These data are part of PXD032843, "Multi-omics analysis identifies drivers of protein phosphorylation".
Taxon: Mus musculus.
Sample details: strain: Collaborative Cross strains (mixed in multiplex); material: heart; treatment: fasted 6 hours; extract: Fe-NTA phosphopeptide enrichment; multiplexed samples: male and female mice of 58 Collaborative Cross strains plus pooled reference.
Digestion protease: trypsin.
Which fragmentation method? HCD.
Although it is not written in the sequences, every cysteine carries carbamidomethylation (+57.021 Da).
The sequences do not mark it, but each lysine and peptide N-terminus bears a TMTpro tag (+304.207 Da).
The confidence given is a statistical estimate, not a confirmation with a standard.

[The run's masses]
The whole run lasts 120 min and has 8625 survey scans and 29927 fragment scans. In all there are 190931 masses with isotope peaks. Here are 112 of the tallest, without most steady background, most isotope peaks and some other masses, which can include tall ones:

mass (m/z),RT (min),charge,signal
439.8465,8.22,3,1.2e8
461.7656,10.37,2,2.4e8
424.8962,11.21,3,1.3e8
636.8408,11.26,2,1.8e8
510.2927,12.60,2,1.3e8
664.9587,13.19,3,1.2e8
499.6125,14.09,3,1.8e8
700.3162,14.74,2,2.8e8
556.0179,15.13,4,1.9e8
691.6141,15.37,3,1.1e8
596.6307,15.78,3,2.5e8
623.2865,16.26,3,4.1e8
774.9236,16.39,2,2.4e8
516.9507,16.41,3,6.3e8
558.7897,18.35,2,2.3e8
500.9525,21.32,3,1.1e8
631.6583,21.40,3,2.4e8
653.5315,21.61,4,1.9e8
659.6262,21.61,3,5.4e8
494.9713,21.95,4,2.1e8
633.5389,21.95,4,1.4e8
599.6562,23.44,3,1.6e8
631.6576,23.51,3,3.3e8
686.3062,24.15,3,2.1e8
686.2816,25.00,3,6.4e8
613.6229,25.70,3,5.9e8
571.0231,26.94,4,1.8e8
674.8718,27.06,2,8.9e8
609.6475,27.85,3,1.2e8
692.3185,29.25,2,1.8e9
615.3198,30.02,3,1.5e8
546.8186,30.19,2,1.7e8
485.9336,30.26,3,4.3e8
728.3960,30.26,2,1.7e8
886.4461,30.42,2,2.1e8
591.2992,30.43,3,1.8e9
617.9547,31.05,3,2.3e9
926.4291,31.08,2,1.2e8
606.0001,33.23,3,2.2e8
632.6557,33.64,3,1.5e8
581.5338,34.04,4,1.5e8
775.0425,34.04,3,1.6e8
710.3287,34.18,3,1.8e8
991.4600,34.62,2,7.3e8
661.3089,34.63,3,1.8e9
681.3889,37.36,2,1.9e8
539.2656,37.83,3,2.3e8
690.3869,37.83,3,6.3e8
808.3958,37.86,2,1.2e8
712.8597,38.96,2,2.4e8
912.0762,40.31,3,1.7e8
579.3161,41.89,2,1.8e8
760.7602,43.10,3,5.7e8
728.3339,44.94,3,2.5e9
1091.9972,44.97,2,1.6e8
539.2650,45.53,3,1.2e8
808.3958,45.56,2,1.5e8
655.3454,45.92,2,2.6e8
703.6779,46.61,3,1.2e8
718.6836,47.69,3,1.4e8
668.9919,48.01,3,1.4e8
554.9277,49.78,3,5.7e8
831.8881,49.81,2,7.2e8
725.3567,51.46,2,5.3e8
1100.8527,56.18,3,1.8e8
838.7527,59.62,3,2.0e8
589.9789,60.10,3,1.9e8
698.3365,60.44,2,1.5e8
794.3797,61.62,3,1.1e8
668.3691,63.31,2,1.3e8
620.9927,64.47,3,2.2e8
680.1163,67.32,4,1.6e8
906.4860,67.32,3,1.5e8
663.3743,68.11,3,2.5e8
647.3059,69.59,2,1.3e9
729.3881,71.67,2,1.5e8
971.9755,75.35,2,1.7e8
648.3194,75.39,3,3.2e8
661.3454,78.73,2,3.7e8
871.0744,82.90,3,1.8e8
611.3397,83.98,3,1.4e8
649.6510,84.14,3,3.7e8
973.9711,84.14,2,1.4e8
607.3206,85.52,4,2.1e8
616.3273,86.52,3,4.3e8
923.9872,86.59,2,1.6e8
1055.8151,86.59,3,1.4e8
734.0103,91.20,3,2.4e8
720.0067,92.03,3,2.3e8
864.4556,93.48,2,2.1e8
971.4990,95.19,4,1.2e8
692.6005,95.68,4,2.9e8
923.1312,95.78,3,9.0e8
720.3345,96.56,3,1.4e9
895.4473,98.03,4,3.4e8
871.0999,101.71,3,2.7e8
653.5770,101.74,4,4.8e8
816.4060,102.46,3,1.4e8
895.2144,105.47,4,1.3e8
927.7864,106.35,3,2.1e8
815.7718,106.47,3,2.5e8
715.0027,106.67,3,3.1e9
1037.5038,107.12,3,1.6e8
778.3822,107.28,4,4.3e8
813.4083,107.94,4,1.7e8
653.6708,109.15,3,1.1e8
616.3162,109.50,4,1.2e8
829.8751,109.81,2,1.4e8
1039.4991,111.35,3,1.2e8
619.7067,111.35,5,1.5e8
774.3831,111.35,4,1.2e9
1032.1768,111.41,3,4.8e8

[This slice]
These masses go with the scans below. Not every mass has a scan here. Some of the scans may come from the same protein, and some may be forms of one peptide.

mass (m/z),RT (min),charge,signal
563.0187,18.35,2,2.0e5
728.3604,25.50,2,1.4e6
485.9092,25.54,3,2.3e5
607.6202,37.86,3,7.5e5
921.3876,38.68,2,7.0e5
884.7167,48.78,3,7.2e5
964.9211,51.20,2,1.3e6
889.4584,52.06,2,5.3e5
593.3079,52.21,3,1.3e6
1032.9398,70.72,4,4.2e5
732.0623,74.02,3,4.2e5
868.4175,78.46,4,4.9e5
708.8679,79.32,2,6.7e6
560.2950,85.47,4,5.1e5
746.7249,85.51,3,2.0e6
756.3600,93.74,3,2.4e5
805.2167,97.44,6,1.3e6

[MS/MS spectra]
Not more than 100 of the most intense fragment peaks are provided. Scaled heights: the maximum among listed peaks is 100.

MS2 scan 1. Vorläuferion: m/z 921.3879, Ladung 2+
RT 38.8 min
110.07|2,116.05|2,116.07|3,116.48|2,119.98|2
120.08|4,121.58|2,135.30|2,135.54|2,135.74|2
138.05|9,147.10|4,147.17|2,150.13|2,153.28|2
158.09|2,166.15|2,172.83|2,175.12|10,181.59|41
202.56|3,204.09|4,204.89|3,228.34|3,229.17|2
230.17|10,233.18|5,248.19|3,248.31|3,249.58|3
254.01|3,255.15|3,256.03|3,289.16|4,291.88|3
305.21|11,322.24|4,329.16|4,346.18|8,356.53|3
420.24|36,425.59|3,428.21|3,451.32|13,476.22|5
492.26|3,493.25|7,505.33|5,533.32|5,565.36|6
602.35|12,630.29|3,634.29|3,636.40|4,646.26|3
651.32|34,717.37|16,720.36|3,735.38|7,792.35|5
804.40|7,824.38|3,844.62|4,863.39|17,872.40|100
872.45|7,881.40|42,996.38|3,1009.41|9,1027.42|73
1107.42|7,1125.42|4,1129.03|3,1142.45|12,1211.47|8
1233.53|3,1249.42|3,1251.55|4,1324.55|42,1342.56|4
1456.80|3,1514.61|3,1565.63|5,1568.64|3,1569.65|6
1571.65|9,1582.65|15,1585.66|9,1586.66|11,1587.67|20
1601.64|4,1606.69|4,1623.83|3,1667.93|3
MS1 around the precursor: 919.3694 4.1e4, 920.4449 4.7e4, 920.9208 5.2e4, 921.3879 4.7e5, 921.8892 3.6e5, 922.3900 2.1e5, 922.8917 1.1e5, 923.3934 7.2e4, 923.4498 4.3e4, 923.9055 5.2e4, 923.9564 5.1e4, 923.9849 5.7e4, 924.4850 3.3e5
Top hit: DLS(ph)DSCEGTFGGGR
P(correct): 0.99
Protein: Serine/threonine-protein kinase WNK2 (Wnk2, Q3UH66)
Marked peaks: precursor-H3PO4++ (872.40), y10+ (1027.42), y13-H3PO4+ (1324.55), b1+ (420.24), y7+ (651.32), b4-H3PO4+ (717.37), b3-H3PO4+ (602.35), y11+ (1142.45), intact tag (305.21), y1+ (175.12), y10-H2O+ (1009.41), y12-H3PO4+ (1211.47), y4+ (346.18), y5+ (493.25), b5-H3PO4+ (804.40), y5-NH3+ (476.22), b2+ (533.32), a2+ (505.33), y11-NH3+ (1125.42), imm(F) (120.08), y3+ (289.16), b9-H3PO4+ (1251.55), y4-NH3+ (329.16), y7-NH3+ (634.29), y1-NH3+ (158.09)

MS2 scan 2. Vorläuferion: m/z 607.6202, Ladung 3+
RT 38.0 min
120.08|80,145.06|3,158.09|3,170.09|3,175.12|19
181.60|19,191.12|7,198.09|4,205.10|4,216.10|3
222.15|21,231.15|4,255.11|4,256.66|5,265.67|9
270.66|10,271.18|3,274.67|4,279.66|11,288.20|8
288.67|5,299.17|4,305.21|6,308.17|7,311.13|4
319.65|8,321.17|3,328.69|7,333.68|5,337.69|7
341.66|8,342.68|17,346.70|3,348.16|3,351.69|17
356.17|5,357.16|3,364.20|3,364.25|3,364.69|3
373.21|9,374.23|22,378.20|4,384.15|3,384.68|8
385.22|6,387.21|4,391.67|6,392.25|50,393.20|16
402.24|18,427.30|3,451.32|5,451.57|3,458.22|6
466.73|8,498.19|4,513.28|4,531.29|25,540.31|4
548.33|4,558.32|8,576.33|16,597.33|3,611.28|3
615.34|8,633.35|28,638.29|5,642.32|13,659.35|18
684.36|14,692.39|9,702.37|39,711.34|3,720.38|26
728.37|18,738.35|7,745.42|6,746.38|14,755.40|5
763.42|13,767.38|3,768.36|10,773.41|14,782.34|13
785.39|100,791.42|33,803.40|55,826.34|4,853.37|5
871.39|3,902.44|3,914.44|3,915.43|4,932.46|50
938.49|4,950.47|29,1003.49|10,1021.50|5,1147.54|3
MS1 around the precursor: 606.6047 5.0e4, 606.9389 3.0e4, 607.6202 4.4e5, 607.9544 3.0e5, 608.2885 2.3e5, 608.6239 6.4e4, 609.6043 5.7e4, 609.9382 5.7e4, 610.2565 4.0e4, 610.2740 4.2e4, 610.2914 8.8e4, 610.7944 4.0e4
Top hit: SPSGSAFGS(ph)QENLR
P(correct): 0.95
Protein: Dedicator of cytokinesis protein 7 (Dock7, Q8R1A4)
Marked peaks: y7-H3PO4+ (785.39), imm(F) (120.08), y8-H3PO4+ (932.46), b1+ (392.25), b5-H2O+ (702.37), b6+ (791.42), b4+ (633.35), b5+ (720.38), y4+ (531.29), y1+ (175.12), y6-H3PO4+ (728.37), y5+ (659.35), y3+ (402.24), b3+ (576.33), y7-H3PO4++ (393.20), b6-H2O+ (773.41), y5-NH3+ (642.32), a6+ (763.42), y9-H3PO4+ (1003.49), a5+ (692.39), b4-H2O+ (615.34), b3-H2O+ (558.32), y2+ (288.20), y8-H3PO4++ (466.73), intact tag (305.21), y3-NH3+ (385.22), int(FG) (205.10), b7+ (938.49), int(GSA-H2O) (198.09), y4-H2O+ (513.28), a3+ (548.33), y6+ (826.34), a1+ (364.25), int(GSA) (216.10), y2-NH3+ (271.18), y1-NH3+ (158.09), y11-H3PO4+ (1147.54), int(SG) (145.06), y5-H2O++ (321.17), y6-H3PO4++ (364.69)

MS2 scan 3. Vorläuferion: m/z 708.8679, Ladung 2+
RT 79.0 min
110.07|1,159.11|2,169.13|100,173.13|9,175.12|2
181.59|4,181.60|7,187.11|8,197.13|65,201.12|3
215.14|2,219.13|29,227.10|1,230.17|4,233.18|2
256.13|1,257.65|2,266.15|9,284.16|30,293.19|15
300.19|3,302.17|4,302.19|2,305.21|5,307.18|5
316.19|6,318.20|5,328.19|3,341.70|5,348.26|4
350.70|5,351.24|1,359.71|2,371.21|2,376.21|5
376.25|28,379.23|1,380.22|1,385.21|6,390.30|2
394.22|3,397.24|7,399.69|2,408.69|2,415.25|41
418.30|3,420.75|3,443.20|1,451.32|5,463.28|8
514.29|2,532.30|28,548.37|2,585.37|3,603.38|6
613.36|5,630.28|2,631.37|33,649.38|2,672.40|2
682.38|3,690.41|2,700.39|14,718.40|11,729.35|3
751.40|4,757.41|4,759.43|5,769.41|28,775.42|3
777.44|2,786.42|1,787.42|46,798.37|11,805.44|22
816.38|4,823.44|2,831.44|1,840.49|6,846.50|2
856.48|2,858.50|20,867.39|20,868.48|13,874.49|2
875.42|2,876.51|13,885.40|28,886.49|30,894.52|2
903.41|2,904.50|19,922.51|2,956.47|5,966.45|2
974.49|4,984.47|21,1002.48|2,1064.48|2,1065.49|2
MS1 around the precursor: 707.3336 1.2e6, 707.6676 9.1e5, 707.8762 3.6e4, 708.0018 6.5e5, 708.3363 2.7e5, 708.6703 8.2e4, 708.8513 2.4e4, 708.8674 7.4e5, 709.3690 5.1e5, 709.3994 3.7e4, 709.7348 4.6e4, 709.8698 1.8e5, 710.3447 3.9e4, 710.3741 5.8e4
Top hit: ASS(ph)VSSVPVSI
P(correct): 0.98
Protein: Kelch-like protein 31 (Klhl31, Q8BWA5)
Marked peaks: y4+ (415.25), b4-H3PO4+ (631.37), int(SVP) (284.16), y2+ (219.13), b3-H3PO4+ (532.30), b6-H2O+ (885.40), b1+ (376.25), b6-H3PO4+ (805.44), b7-H2O+ (984.47), b7-H3PO4+ (904.50), b5-H3PO4+ (718.40), b5-H2O+ (798.37), int(SVP-H2O) (266.15), b2+ (463.28), y4-H2O+ (397.24), intact tag (305.21), y3+ (318.20), a7+ (974.49), a1+ (348.26), b5+ (816.38), y2-H2O+ (201.12), b4+ (729.35), y3-H2O+ (300.19), b3+ (630.28), b7+ (1002.48), y9-H3PO4+ (856.48), a6+ (875.42), b6+ (903.41)

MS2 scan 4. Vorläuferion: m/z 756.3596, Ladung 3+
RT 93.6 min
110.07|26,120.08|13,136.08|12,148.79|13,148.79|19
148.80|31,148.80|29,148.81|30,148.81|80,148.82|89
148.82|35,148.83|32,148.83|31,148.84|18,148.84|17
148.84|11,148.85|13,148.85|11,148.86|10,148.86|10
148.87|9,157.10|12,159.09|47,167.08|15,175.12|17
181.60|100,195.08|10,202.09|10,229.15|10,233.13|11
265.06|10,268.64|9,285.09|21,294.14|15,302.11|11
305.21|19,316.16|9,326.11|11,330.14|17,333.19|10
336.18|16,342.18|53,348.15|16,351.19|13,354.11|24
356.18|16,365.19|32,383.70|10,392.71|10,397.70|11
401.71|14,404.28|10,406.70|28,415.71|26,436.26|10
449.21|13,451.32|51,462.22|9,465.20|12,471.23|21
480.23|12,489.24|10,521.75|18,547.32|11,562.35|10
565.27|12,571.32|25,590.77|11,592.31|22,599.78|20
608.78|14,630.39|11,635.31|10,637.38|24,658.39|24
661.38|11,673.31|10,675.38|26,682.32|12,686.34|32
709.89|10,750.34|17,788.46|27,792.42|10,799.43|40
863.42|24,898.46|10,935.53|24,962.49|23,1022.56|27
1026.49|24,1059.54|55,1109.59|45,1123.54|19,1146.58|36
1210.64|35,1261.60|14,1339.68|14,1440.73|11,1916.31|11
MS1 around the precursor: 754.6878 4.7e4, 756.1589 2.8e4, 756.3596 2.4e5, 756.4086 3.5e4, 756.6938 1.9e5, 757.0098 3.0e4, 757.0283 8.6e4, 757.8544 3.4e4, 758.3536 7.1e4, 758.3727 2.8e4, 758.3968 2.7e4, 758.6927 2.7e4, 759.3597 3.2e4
Top hit: MS(ph)SHTETSSFLQTLTGR
P(correct): 0.55
Lower-ranked matches: MSS(ph)HTETSSFLQTLTGR (prob. 0.40)
Too few site-determining ions to place the modification firmly.
Protein: Dedicator of cytokinesis protein 7 (Dock7, Q8R1A4)
Marked peaks, taking the likeliest candidate: y10+ (1109.59), y11+ (1210.64), b4-H3PO4++ (365.19), y9+ (1022.56), y7+ (788.46), b5-H3PO4++ (415.71), imm(H) (110.07), y6+ (675.38), y8+ (935.53), b3-H3PO4+ (592.31), intact tag (305.21), y1+ (175.12), y12+ (1339.68), imm(F) (120.08), b6-H3PO4++ (480.23), y5+ (547.32), y13+ (1440.73), y3+ (333.19), b1+ (436.26), y3-NH3+ (316.16)

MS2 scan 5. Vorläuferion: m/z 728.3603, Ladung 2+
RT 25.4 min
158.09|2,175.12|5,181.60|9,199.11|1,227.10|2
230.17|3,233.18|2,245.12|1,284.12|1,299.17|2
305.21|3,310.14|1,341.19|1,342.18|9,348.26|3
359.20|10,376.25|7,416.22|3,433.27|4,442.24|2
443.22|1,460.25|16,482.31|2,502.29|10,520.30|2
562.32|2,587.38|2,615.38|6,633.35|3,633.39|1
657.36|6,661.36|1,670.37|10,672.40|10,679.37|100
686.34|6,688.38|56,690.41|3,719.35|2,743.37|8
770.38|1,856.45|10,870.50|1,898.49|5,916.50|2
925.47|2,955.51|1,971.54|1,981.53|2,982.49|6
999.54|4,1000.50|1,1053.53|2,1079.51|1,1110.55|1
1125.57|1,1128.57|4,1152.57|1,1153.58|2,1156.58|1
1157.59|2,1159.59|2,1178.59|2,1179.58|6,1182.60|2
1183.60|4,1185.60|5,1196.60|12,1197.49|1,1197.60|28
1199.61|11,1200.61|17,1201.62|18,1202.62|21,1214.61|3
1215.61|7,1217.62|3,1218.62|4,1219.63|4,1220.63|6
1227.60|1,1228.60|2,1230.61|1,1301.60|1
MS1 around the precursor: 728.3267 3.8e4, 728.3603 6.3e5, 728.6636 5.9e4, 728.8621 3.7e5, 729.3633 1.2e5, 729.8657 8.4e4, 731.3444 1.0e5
Top hit: AGS(ph)LGPETPSR
P(correct): 0.99
Protein: Serine/threonine-protein kinase WNK2 (Wnk2, Q3UH66)
Marked peaks: precursor-H3PO4++ (679.37), y4+ (460.25), y8+ (856.45), y3+ (359.20), b5-H3PO4+ (672.40), b3-H3PO4+ (502.29), y3-NH3+ (342.18), y7+ (743.37), b1+ (376.25), y10-H3PO4+ (982.49), y6+ (686.34), b4-H3PO4+ (615.38), y1+ (175.12), b7-H3PO4+ (898.49), b2+ (433.27), b8-H3PO4+ (999.54), a1+ (348.26), intact tag (305.21), y9-H3PO4+ (925.47), precursor-H2O++ (719.35), y4-H2O+ (442.24), int(PE) (227.10), y1-NH3+ (158.09), y2-NH3+ (245.12), b5+ (770.38), int(TP) (199.11), y4-NH3+ (443.22), y3-H2O+ (341.19), int(GPE) (284.12), b8-H2O+ (1079.51)

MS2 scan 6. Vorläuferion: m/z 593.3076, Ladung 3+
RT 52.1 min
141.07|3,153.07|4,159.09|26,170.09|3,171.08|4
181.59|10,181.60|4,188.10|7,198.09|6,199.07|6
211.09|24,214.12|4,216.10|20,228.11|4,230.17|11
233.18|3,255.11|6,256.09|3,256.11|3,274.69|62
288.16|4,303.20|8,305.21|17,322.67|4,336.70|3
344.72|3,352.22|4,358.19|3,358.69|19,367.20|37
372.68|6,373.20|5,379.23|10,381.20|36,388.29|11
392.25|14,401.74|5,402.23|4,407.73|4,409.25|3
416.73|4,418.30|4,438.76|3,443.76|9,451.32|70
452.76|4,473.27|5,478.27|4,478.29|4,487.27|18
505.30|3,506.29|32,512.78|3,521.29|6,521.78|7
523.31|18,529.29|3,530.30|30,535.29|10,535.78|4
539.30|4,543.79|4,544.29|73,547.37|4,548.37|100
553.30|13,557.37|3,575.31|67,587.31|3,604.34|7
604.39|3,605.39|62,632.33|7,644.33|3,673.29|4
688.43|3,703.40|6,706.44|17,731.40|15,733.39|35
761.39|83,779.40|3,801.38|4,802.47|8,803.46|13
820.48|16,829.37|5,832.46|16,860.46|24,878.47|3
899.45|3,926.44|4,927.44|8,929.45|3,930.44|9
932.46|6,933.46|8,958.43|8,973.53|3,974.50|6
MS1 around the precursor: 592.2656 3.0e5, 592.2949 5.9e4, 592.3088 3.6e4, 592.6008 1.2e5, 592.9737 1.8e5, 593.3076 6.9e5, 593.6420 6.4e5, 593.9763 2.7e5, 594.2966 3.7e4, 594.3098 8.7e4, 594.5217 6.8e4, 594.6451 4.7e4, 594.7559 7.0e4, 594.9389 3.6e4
Top hit: SNS(ph)WVNTGPK
P(correct): 0.99
Protein: Dedicator of cytokinesis protein 7 (Dock7, Q8R1A4)
Marked peaks: y2+ (548.37), b4-H3PO4+ (761.39), y1+ (451.32), b3-H3PO4+ (575.31), y2++ (274.69), y3+ (605.39), b2+ (506.29), imm(W) (159.09), b5-H3PO4+ (860.46), int(NT) (216.10), y4+ (706.44), intact tag (305.21), y5+ (820.48), b1+ (392.25), y5-NH3+ (803.46), a5+ (930.44), b5+ (958.43), y3++ (303.20), y5-H2O+ (802.47), int(NT-CO) (188.10), int(NT-H2O) (198.09), b6-H3PO4+ (974.50), y5-H2O++ (401.74), b3+ (673.29), int(VN) (214.12), a2+ (478.29), y5-NH3++ (402.23), precursor-H2O+++ (587.31), y4-H2O++ (344.72), y4-H2O+ (688.43)

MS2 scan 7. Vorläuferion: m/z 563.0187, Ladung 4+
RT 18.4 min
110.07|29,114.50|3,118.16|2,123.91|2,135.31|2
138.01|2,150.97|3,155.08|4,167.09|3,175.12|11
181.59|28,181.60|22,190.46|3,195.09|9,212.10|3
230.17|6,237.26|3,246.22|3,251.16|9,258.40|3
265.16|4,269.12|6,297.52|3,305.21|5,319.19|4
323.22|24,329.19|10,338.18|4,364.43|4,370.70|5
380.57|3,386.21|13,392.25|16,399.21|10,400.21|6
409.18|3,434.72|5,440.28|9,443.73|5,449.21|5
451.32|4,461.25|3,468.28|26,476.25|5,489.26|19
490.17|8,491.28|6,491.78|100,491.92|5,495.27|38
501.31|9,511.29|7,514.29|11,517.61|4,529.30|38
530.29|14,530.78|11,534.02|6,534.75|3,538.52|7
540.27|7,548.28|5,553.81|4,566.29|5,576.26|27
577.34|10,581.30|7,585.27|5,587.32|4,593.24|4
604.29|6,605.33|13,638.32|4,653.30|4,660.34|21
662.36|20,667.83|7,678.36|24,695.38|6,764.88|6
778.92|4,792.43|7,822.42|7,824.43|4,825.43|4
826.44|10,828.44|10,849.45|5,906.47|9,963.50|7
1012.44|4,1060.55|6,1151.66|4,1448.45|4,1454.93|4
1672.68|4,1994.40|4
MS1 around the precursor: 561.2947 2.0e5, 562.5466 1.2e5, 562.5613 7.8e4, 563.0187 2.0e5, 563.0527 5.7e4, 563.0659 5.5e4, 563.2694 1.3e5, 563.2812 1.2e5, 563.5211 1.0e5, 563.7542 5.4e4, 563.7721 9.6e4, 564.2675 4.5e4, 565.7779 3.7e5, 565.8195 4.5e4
Top hit: no peptide assigned

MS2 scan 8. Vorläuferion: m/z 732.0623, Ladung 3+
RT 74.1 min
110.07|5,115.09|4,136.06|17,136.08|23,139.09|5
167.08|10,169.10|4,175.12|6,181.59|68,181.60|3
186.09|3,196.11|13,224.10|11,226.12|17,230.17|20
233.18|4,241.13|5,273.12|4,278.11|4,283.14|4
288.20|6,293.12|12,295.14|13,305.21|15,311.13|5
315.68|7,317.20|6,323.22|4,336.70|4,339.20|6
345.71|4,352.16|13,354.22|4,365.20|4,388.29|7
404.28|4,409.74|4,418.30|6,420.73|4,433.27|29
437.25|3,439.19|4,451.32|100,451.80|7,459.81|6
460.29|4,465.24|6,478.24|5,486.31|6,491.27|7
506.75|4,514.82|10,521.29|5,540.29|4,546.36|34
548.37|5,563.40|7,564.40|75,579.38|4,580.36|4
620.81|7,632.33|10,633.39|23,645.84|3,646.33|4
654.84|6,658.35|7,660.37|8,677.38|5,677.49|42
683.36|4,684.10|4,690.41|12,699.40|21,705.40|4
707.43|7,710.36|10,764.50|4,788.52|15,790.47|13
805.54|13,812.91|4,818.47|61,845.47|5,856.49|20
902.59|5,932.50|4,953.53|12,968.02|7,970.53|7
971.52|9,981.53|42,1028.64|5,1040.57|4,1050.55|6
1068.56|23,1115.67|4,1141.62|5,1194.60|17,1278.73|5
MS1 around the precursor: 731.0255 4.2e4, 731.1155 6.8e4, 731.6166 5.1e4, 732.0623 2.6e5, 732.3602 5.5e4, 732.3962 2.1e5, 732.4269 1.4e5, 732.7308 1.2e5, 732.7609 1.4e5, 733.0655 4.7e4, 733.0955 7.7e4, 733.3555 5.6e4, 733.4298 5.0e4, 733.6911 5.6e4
Top hit: QISGQYSGS(ph)PQLLK
P(correct): 0.99
Protein: Dedicator of cytokinesis protein 7 (Dock7, Q8R1A4)
Marked peaks: y1+ (451.32), y2+ (564.40), b5+ (818.47), b6+ (981.53), y3+ (677.49), b2+ (546.36), b1+ (433.27), imm(Y) (136.08), b3+ (633.39), b7+ (1068.56), b9-H3PO4+ (1194.60), int(PQ) (226.12), intact tag (305.21), y4-NH3+ (788.52), a5+ (790.47), y4+ (805.54), b4+ (690.41), a6+ (953.53), y7-H3PO4++ (514.82), y5++ (451.80), y6-H3PO4++ (486.31), int(PQL) (339.20), b7-H2O+ (1050.55), y7-H3PO4+ (1028.64), y5+ (902.59), y9-H3PO4+ (1278.73), int(SGQ) (273.12), y8-H3PO4+ (1115.67), a7+ (1040.57), int(GQ) (186.09)

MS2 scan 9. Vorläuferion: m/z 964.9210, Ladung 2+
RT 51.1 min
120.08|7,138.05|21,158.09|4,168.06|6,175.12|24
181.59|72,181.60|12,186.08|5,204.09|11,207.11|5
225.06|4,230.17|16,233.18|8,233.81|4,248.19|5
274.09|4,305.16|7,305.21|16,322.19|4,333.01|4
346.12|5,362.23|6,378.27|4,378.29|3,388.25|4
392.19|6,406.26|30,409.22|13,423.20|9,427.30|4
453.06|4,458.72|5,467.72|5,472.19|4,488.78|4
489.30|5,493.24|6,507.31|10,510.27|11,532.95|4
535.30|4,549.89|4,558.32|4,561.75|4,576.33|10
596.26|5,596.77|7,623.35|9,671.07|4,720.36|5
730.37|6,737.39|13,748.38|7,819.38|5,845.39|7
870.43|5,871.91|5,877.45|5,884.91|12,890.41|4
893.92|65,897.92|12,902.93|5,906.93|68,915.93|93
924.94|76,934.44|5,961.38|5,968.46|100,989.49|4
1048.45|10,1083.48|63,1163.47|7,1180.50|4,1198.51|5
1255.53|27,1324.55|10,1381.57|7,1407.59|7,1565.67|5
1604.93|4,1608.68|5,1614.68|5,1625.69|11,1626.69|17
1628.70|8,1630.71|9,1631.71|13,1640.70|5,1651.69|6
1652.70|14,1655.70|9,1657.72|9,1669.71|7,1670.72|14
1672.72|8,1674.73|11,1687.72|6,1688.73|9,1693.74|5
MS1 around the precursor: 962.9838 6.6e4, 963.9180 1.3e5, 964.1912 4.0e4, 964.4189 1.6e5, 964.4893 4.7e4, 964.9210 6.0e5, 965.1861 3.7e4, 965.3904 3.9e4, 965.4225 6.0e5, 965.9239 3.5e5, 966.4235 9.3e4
Top hit: TTS(ph)GDDACNLTSFR
P(correct): 0.99
Protein: Dedicator of cytokinesis protein 7 (Dock7, Q8R1A4)
Marked peaks: y8+ (968.46), precursor-H3PO4++ (915.93), y9+ (1083.48), b1+ (406.26), y11+ (1255.53), y1+ (175.12), intact tag (305.21), y3+ (409.22), y6+ (737.39), y4+ (510.27), b2+ (507.31), b3-H3PO4+ (576.33), y12-H3PO4+ (1324.55), y5+ (623.35), b5-H3PO4+ (748.38), imm(F) (120.08), y2-NH3+ (305.16), y4-NH3+ (493.24), y3-NH3+ (392.19), y6-NH3+ (720.36), y10+ (1198.51), b6+ (961.38), int(ACN) (346.12), b2-H2O+ (489.30), b7-H3PO4+ (934.44), y1-NH3+ (158.09), a1+ (378.27), y10-H2O+ (1180.50), y2+ (322.19)

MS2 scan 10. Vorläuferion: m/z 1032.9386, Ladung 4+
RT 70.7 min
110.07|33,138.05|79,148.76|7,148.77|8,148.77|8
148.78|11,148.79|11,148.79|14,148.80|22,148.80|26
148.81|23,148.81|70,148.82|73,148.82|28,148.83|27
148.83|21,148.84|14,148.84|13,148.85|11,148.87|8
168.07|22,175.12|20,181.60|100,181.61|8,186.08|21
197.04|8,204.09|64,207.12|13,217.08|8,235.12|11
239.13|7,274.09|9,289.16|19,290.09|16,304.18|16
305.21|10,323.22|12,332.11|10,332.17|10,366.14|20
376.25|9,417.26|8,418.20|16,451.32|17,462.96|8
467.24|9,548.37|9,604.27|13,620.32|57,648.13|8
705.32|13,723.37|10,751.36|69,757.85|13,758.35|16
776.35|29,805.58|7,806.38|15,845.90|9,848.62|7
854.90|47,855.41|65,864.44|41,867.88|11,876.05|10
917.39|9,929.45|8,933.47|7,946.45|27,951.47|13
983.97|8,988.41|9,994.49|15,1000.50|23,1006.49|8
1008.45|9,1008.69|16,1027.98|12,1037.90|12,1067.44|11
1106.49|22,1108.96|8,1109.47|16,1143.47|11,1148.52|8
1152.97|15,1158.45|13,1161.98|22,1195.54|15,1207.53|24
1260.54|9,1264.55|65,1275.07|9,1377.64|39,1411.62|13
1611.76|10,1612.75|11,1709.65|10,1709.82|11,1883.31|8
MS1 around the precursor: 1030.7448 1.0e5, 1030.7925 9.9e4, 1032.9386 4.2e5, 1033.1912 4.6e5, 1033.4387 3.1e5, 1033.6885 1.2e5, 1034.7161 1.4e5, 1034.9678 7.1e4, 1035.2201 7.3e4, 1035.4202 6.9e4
Top hit: AEDMLSEDTDADHGS(ph)DTGTSPPHLGTCGLATGEENR picked at isotope +1
P(correct): 0.90
Protein: Serine/threonine-protein kinase WNK2 (Wnk2, Q3UH66)
Marked peaks: b4+ (751.36), y16++ isotope (855.41), y12+ (1264.55), b3+ (620.32), y16++ (854.90), b5+ (864.44), y13+ (1377.64), imm(H) (110.07), y7+ (776.35), y9+ (946.45), y11+ (1207.53), y10+ (1106.49), y1+ (175.12), y2+ (289.16), y3+ (418.20), y14++ isotope (758.35), b8+ (1195.54), y15++ (806.38), y6+ (705.32), b10+ (1411.62), y14++ (757.85), b6+ (951.47), y5+ (604.27), y20++ (1027.98), y15+ isotope (1612.75), b18-H3PO4++ (1067.44), b13++ (867.88), int(SED) (332.11), y15+ (1611.76), a4+ (723.37), intact tag (305.21), int(PPH) (332.17), b1+ (376.25), y16-H2O++ (845.90), b16-H3PO4++ (988.41), y23-H3PO4++ (1148.52), b6-H2O+ (933.47)

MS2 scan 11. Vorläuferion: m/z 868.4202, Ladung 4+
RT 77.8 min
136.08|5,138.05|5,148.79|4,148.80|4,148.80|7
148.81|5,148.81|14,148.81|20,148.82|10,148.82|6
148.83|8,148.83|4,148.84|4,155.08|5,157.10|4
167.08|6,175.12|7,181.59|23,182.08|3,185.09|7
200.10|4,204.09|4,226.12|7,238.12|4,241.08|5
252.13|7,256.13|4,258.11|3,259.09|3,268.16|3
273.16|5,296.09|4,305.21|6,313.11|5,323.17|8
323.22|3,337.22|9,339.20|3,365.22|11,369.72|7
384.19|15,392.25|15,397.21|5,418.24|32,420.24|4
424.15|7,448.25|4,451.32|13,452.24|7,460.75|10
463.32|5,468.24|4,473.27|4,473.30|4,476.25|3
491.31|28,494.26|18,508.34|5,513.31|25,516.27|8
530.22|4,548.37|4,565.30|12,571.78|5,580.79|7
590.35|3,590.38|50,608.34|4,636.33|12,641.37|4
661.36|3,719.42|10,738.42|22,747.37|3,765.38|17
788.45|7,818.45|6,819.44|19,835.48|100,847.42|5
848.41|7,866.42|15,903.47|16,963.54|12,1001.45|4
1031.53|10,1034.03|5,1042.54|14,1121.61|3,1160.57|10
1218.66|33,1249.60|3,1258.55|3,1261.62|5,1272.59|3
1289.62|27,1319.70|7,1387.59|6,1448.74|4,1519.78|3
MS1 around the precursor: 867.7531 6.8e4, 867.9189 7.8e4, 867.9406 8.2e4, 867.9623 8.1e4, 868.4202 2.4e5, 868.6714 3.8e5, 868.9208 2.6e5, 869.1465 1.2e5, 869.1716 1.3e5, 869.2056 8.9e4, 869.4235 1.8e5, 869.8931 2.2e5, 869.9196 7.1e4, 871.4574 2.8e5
Top hit: SVVES(ph)DQEEPPGLEAAETPSAQPPQPLQR
P(correct): 0.99
Protein: Serine/threonine-protein kinase WNK2 (Wnk2, Q3UH66)
Marked peaks: y7+ (835.48), b3+ (590.38), y11+ (1218.66), y7++ (418.24), b2+ (491.31), b9-H3PO4+ (1289.62), y4+ (513.31), y6+ (738.42), int(PPGLE) (494.26), b6-H3PO4+ (903.47), int(PSAQ) (384.19), b1+ (392.25), y20++ (1042.54), y8+ (963.54), int(PPGLEA) (565.30), int(PPGL) (365.22), b7-H3PO4+ (1031.53), b4+ (719.42), b8-H3PO4+ (1160.57), int(QPP) (323.17), int(PPG) (252.13), y1+ (175.12), y6++ (369.72), int(QP) (226.12), y12+ (1319.70), b5-H3PO4+ (788.45), int(PS) (185.09), b9+ (1387.59), y7-NH3+ (818.45), int(PS-H2O) (167.08), intact tag (305.21), int(PGLE) (397.21), a2+ (463.32), int(PG) (155.08), int(EE-H2O) (241.08), y20-NH3++ (1034.03), int(PSA) (256.13), int(PS-CO) (157.10), int(PSA-H2O) (238.12), y13+ (1448.74), int(AQ) (200.10), int(PGLEA) (468.24), b6+ (1001.45), b2-H2O+ (473.30), y5+ (641.37), int(EE) (259.09), y14+ (1519.78), int(PGL) (268.16), y10+ (1121.61), int(QE) (258.11), int(PPQPLQ) (661.36), int(QPL) (339.20), b8+ (1258.55)

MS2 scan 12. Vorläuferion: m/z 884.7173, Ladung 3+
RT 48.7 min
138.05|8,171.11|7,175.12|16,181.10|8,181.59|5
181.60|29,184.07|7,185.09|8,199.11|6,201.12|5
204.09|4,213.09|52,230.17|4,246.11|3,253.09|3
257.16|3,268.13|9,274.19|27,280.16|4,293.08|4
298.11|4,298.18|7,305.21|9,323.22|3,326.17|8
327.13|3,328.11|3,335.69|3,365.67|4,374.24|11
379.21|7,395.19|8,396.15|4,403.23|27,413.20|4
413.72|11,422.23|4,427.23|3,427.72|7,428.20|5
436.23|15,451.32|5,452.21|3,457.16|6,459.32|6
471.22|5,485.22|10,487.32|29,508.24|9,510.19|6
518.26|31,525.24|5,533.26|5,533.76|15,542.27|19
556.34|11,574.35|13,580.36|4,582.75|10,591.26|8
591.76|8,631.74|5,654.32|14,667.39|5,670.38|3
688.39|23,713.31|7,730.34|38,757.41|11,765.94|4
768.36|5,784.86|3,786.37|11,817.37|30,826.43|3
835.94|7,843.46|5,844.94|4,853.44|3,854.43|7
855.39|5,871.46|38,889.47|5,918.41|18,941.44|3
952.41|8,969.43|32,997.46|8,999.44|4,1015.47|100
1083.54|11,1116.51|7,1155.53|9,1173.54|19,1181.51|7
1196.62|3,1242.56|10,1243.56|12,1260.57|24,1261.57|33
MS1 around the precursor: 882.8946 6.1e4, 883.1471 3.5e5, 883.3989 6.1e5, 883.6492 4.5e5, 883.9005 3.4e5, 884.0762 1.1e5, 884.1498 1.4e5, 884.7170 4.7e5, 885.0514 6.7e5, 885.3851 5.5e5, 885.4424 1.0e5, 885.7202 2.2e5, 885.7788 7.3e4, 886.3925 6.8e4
Top hit: S(ph)LSNS(ph)NPDISGTPTSPDDEVR
P(correct): 0.98
Protein: Dedicator of cytokinesis protein 7 (Dock7, Q8R1A4)
Marked peaks: y9+ (1015.47), int(PD) (213.09), y6+ (730.34), y12+ isotope (1261.57), b6-H3PO4+ (969.43), y4+ (518.26), y7+ (817.37), b2-H3PO4+ (487.32), y2+ (274.19), y3+ (403.23), y12+ (1260.57), b4-H3PO4+ (688.39), y11+ (1173.54), y8+ (918.41), y1+ (175.12), b3-H2O+ (654.32), b3-H3PO4+ (574.35), y12-H2O+ isotope (1243.56), b4+ (786.37), y12-H2O+ (1242.56), intact tag (305.21), y11-H2O+ (1155.53), y9++ (508.24), int(PDI) (326.17), int(TP-H2O) (181.10), y9-H2O+ (997.46), int(SP) (185.09), b8-H3PO4+ (1181.51), int(TP-CO) (171.11), y10+ (1116.51), y6-NH3+ (713.31), int(PDDE) (457.16), int(TP) (199.11), int(LS) (201.12), b4-H2O+ (768.36), b5-H3PO4+ (855.39), y6++ (365.67), int(PDIS) (413.20), y2-NH3+ (257.16), int(PDD) (328.11), int(SGT) (246.11), int(NPD) (327.13)

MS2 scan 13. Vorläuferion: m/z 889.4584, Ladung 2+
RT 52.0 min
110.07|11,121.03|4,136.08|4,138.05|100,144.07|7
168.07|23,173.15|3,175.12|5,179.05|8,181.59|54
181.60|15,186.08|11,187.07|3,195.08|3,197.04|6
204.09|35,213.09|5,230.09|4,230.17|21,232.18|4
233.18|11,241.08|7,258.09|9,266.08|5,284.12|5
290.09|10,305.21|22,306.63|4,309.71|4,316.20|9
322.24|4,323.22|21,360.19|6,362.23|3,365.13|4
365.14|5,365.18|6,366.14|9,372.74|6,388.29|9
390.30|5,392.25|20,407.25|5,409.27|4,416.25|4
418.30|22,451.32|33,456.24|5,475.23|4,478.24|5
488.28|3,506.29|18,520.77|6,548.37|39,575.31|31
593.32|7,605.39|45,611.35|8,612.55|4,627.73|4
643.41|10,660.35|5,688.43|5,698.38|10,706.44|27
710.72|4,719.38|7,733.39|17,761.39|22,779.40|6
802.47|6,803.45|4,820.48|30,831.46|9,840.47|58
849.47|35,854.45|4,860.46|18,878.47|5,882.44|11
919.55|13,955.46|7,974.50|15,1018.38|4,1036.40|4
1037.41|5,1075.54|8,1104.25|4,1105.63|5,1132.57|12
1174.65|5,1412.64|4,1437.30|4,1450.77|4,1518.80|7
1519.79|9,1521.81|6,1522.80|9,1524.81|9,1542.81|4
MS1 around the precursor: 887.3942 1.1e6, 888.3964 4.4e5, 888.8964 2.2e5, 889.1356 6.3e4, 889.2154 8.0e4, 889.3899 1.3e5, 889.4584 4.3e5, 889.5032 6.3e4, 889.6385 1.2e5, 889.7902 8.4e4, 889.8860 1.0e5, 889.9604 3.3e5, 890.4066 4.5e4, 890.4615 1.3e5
Same neutral mass as scan 6, in a different charge state and at about the same time. The peaks in common include scan 6's b1+, b2+, y1+, y2+, y3+, y4+ and y5+.
Top hit: SNS(ph)WVNTGPK
P(correct): 0.99
Protein: Dedicator of cytokinesis protein 7 (Dock7, Q8R1A4)
Marked peaks: precursor-H3PO4++ (840.47), y3+ (605.39), y2+ (548.37), y1+ (451.32), b3-H3PO4+ (575.31), y5+ (820.48), y4+ (706.44), intact tag (305.21), b4-H3PO4+ (761.39), b1+ (392.25), b2+ (506.29), b5-H3PO4+ (860.46), b6-H3PO4+ (974.50), y6+ (919.55), b8-H3PO4+ (1132.57), b7-H3PO4+ (1075.54), y5-H2O+ (802.47), y7+ (1105.63), y8-H3PO4+ (1174.65), y4-H2O+ (688.43), y5-NH3+ (803.45), b2-H2O+ (488.28)

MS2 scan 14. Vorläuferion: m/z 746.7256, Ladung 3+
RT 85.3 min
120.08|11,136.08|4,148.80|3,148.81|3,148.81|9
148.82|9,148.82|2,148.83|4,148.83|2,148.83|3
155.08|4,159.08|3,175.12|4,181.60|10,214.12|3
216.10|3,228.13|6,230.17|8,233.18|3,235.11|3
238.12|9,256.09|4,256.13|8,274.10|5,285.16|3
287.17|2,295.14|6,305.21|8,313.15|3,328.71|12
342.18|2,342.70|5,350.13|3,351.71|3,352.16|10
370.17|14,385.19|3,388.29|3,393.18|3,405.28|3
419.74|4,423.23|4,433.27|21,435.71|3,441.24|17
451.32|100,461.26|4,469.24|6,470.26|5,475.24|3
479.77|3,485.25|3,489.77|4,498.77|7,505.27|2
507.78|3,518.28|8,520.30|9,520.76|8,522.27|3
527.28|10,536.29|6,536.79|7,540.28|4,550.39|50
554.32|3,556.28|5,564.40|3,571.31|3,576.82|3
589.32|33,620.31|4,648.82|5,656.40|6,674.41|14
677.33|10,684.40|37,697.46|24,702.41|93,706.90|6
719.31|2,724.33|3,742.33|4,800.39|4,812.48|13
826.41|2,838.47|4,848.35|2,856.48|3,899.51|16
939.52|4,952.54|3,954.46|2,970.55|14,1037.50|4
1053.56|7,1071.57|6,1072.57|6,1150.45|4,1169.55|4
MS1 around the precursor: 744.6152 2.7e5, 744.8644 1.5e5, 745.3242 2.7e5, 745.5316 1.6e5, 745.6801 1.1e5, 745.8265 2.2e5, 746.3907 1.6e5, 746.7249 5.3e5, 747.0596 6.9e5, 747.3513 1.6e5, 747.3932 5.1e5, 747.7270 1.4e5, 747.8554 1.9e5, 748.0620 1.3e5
Top hit: QSS(ph)LPGTGGVASDFVK
P(correct): 0.98
Protein: Serine/threonine-protein kinase WNK2 (Wnk2, Q3UH66)
Marked peaks: y1+ (451.32), b4-H3PO4+ (702.41), y2+ (550.39), b3-H3PO4+ (589.32), y3+ (697.46), b1+ (433.27), y5+ (899.51), y6+ (970.55), int(PGTGG) (370.17), y4+ (812.48), imm(F) (120.08), b2+ (520.30), int(PGT-H2O) (238.12), intact tag (305.21), int(PGT) (256.13), int(GVA) (228.13), b9-H3PO4+ isotope (1072.57), b9-H3PO4+ (1071.57), int(PGTGGV) (469.24), int(ASD) (274.10), b9+ (1169.55), b4+ (800.39), int(PG) (155.08), int(ASD-H2O) (256.09), b7-H2O+ (1037.50), y6-H2O+ (952.54), int(GT) (159.08), int(GGV) (214.12), b6-H3PO4+ (856.48), int(GTG) (216.10), int(GGVA) (285.16), int(PGTG) (313.15), int(SDF) (350.13), a1+ (405.28), b6+ (954.46)

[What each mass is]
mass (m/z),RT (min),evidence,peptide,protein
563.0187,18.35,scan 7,unknown,-
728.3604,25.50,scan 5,AGS(ph)LGPETPSR,Wnk2
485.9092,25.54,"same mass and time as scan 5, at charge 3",AGS(ph)LGPETPSR,Wnk2
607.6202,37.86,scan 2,SPSGSAFGS(ph)QENLR,Dock7
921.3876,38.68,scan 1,DLS(ph)DSCEGTFGGGR,Wnk2
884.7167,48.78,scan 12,S(ph)LSNS(ph)NPDISGTPTSPDDEVR,Dock7
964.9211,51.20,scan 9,TTS(ph)GDDACNLTSFR,Dock7
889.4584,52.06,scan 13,SNS(ph)WVNTGPK,Dock7
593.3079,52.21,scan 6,SNS(ph)WVNTGPK,Dock7
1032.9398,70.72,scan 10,AEDMLSEDTDADHGS(ph)DTGTSPPHLGTCGLATGEENR picked at isotope +1,Wnk2
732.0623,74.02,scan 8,QISGQYSGS(ph)PQLLK,Dock7
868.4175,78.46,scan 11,SVVES(ph)DQEEPPGLEAAETPSAQPPQPLQR,Wnk2
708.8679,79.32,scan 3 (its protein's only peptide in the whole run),ASS(ph)VSSVPVSI,Klhl31 (rests on one peptide)
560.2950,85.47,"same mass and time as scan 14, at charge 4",QSS(ph)LPGTGGVASDFVK,Wnk2
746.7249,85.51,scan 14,QSS(ph)LPGTGGVASDFVK,Wnk2
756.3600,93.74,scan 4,MS(ph)SHTETSSFLQTLTGR (site uncertain),Dock7
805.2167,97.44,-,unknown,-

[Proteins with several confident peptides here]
- Scans 1, 5, 10, 11 and 14: 5 peptides of Serine/threonine-protein kinase WNK2 (Wnk2, Q3UH66). These scans cover residues 45-73, 1096-1109, 1205-1240, 1768-1783 and 1795-1805 of its 2149 residues.
- Scans 2, 4, 6, 8, 9, 12 and 13: 6 peptides of Dedicator of cytokinesis protein 7 (Dock7, Q8R1A4). These scans cover residues 22-35, 450-463, 896-916, 927-936, 961-977 and 1420-1433 of its 2130 residues.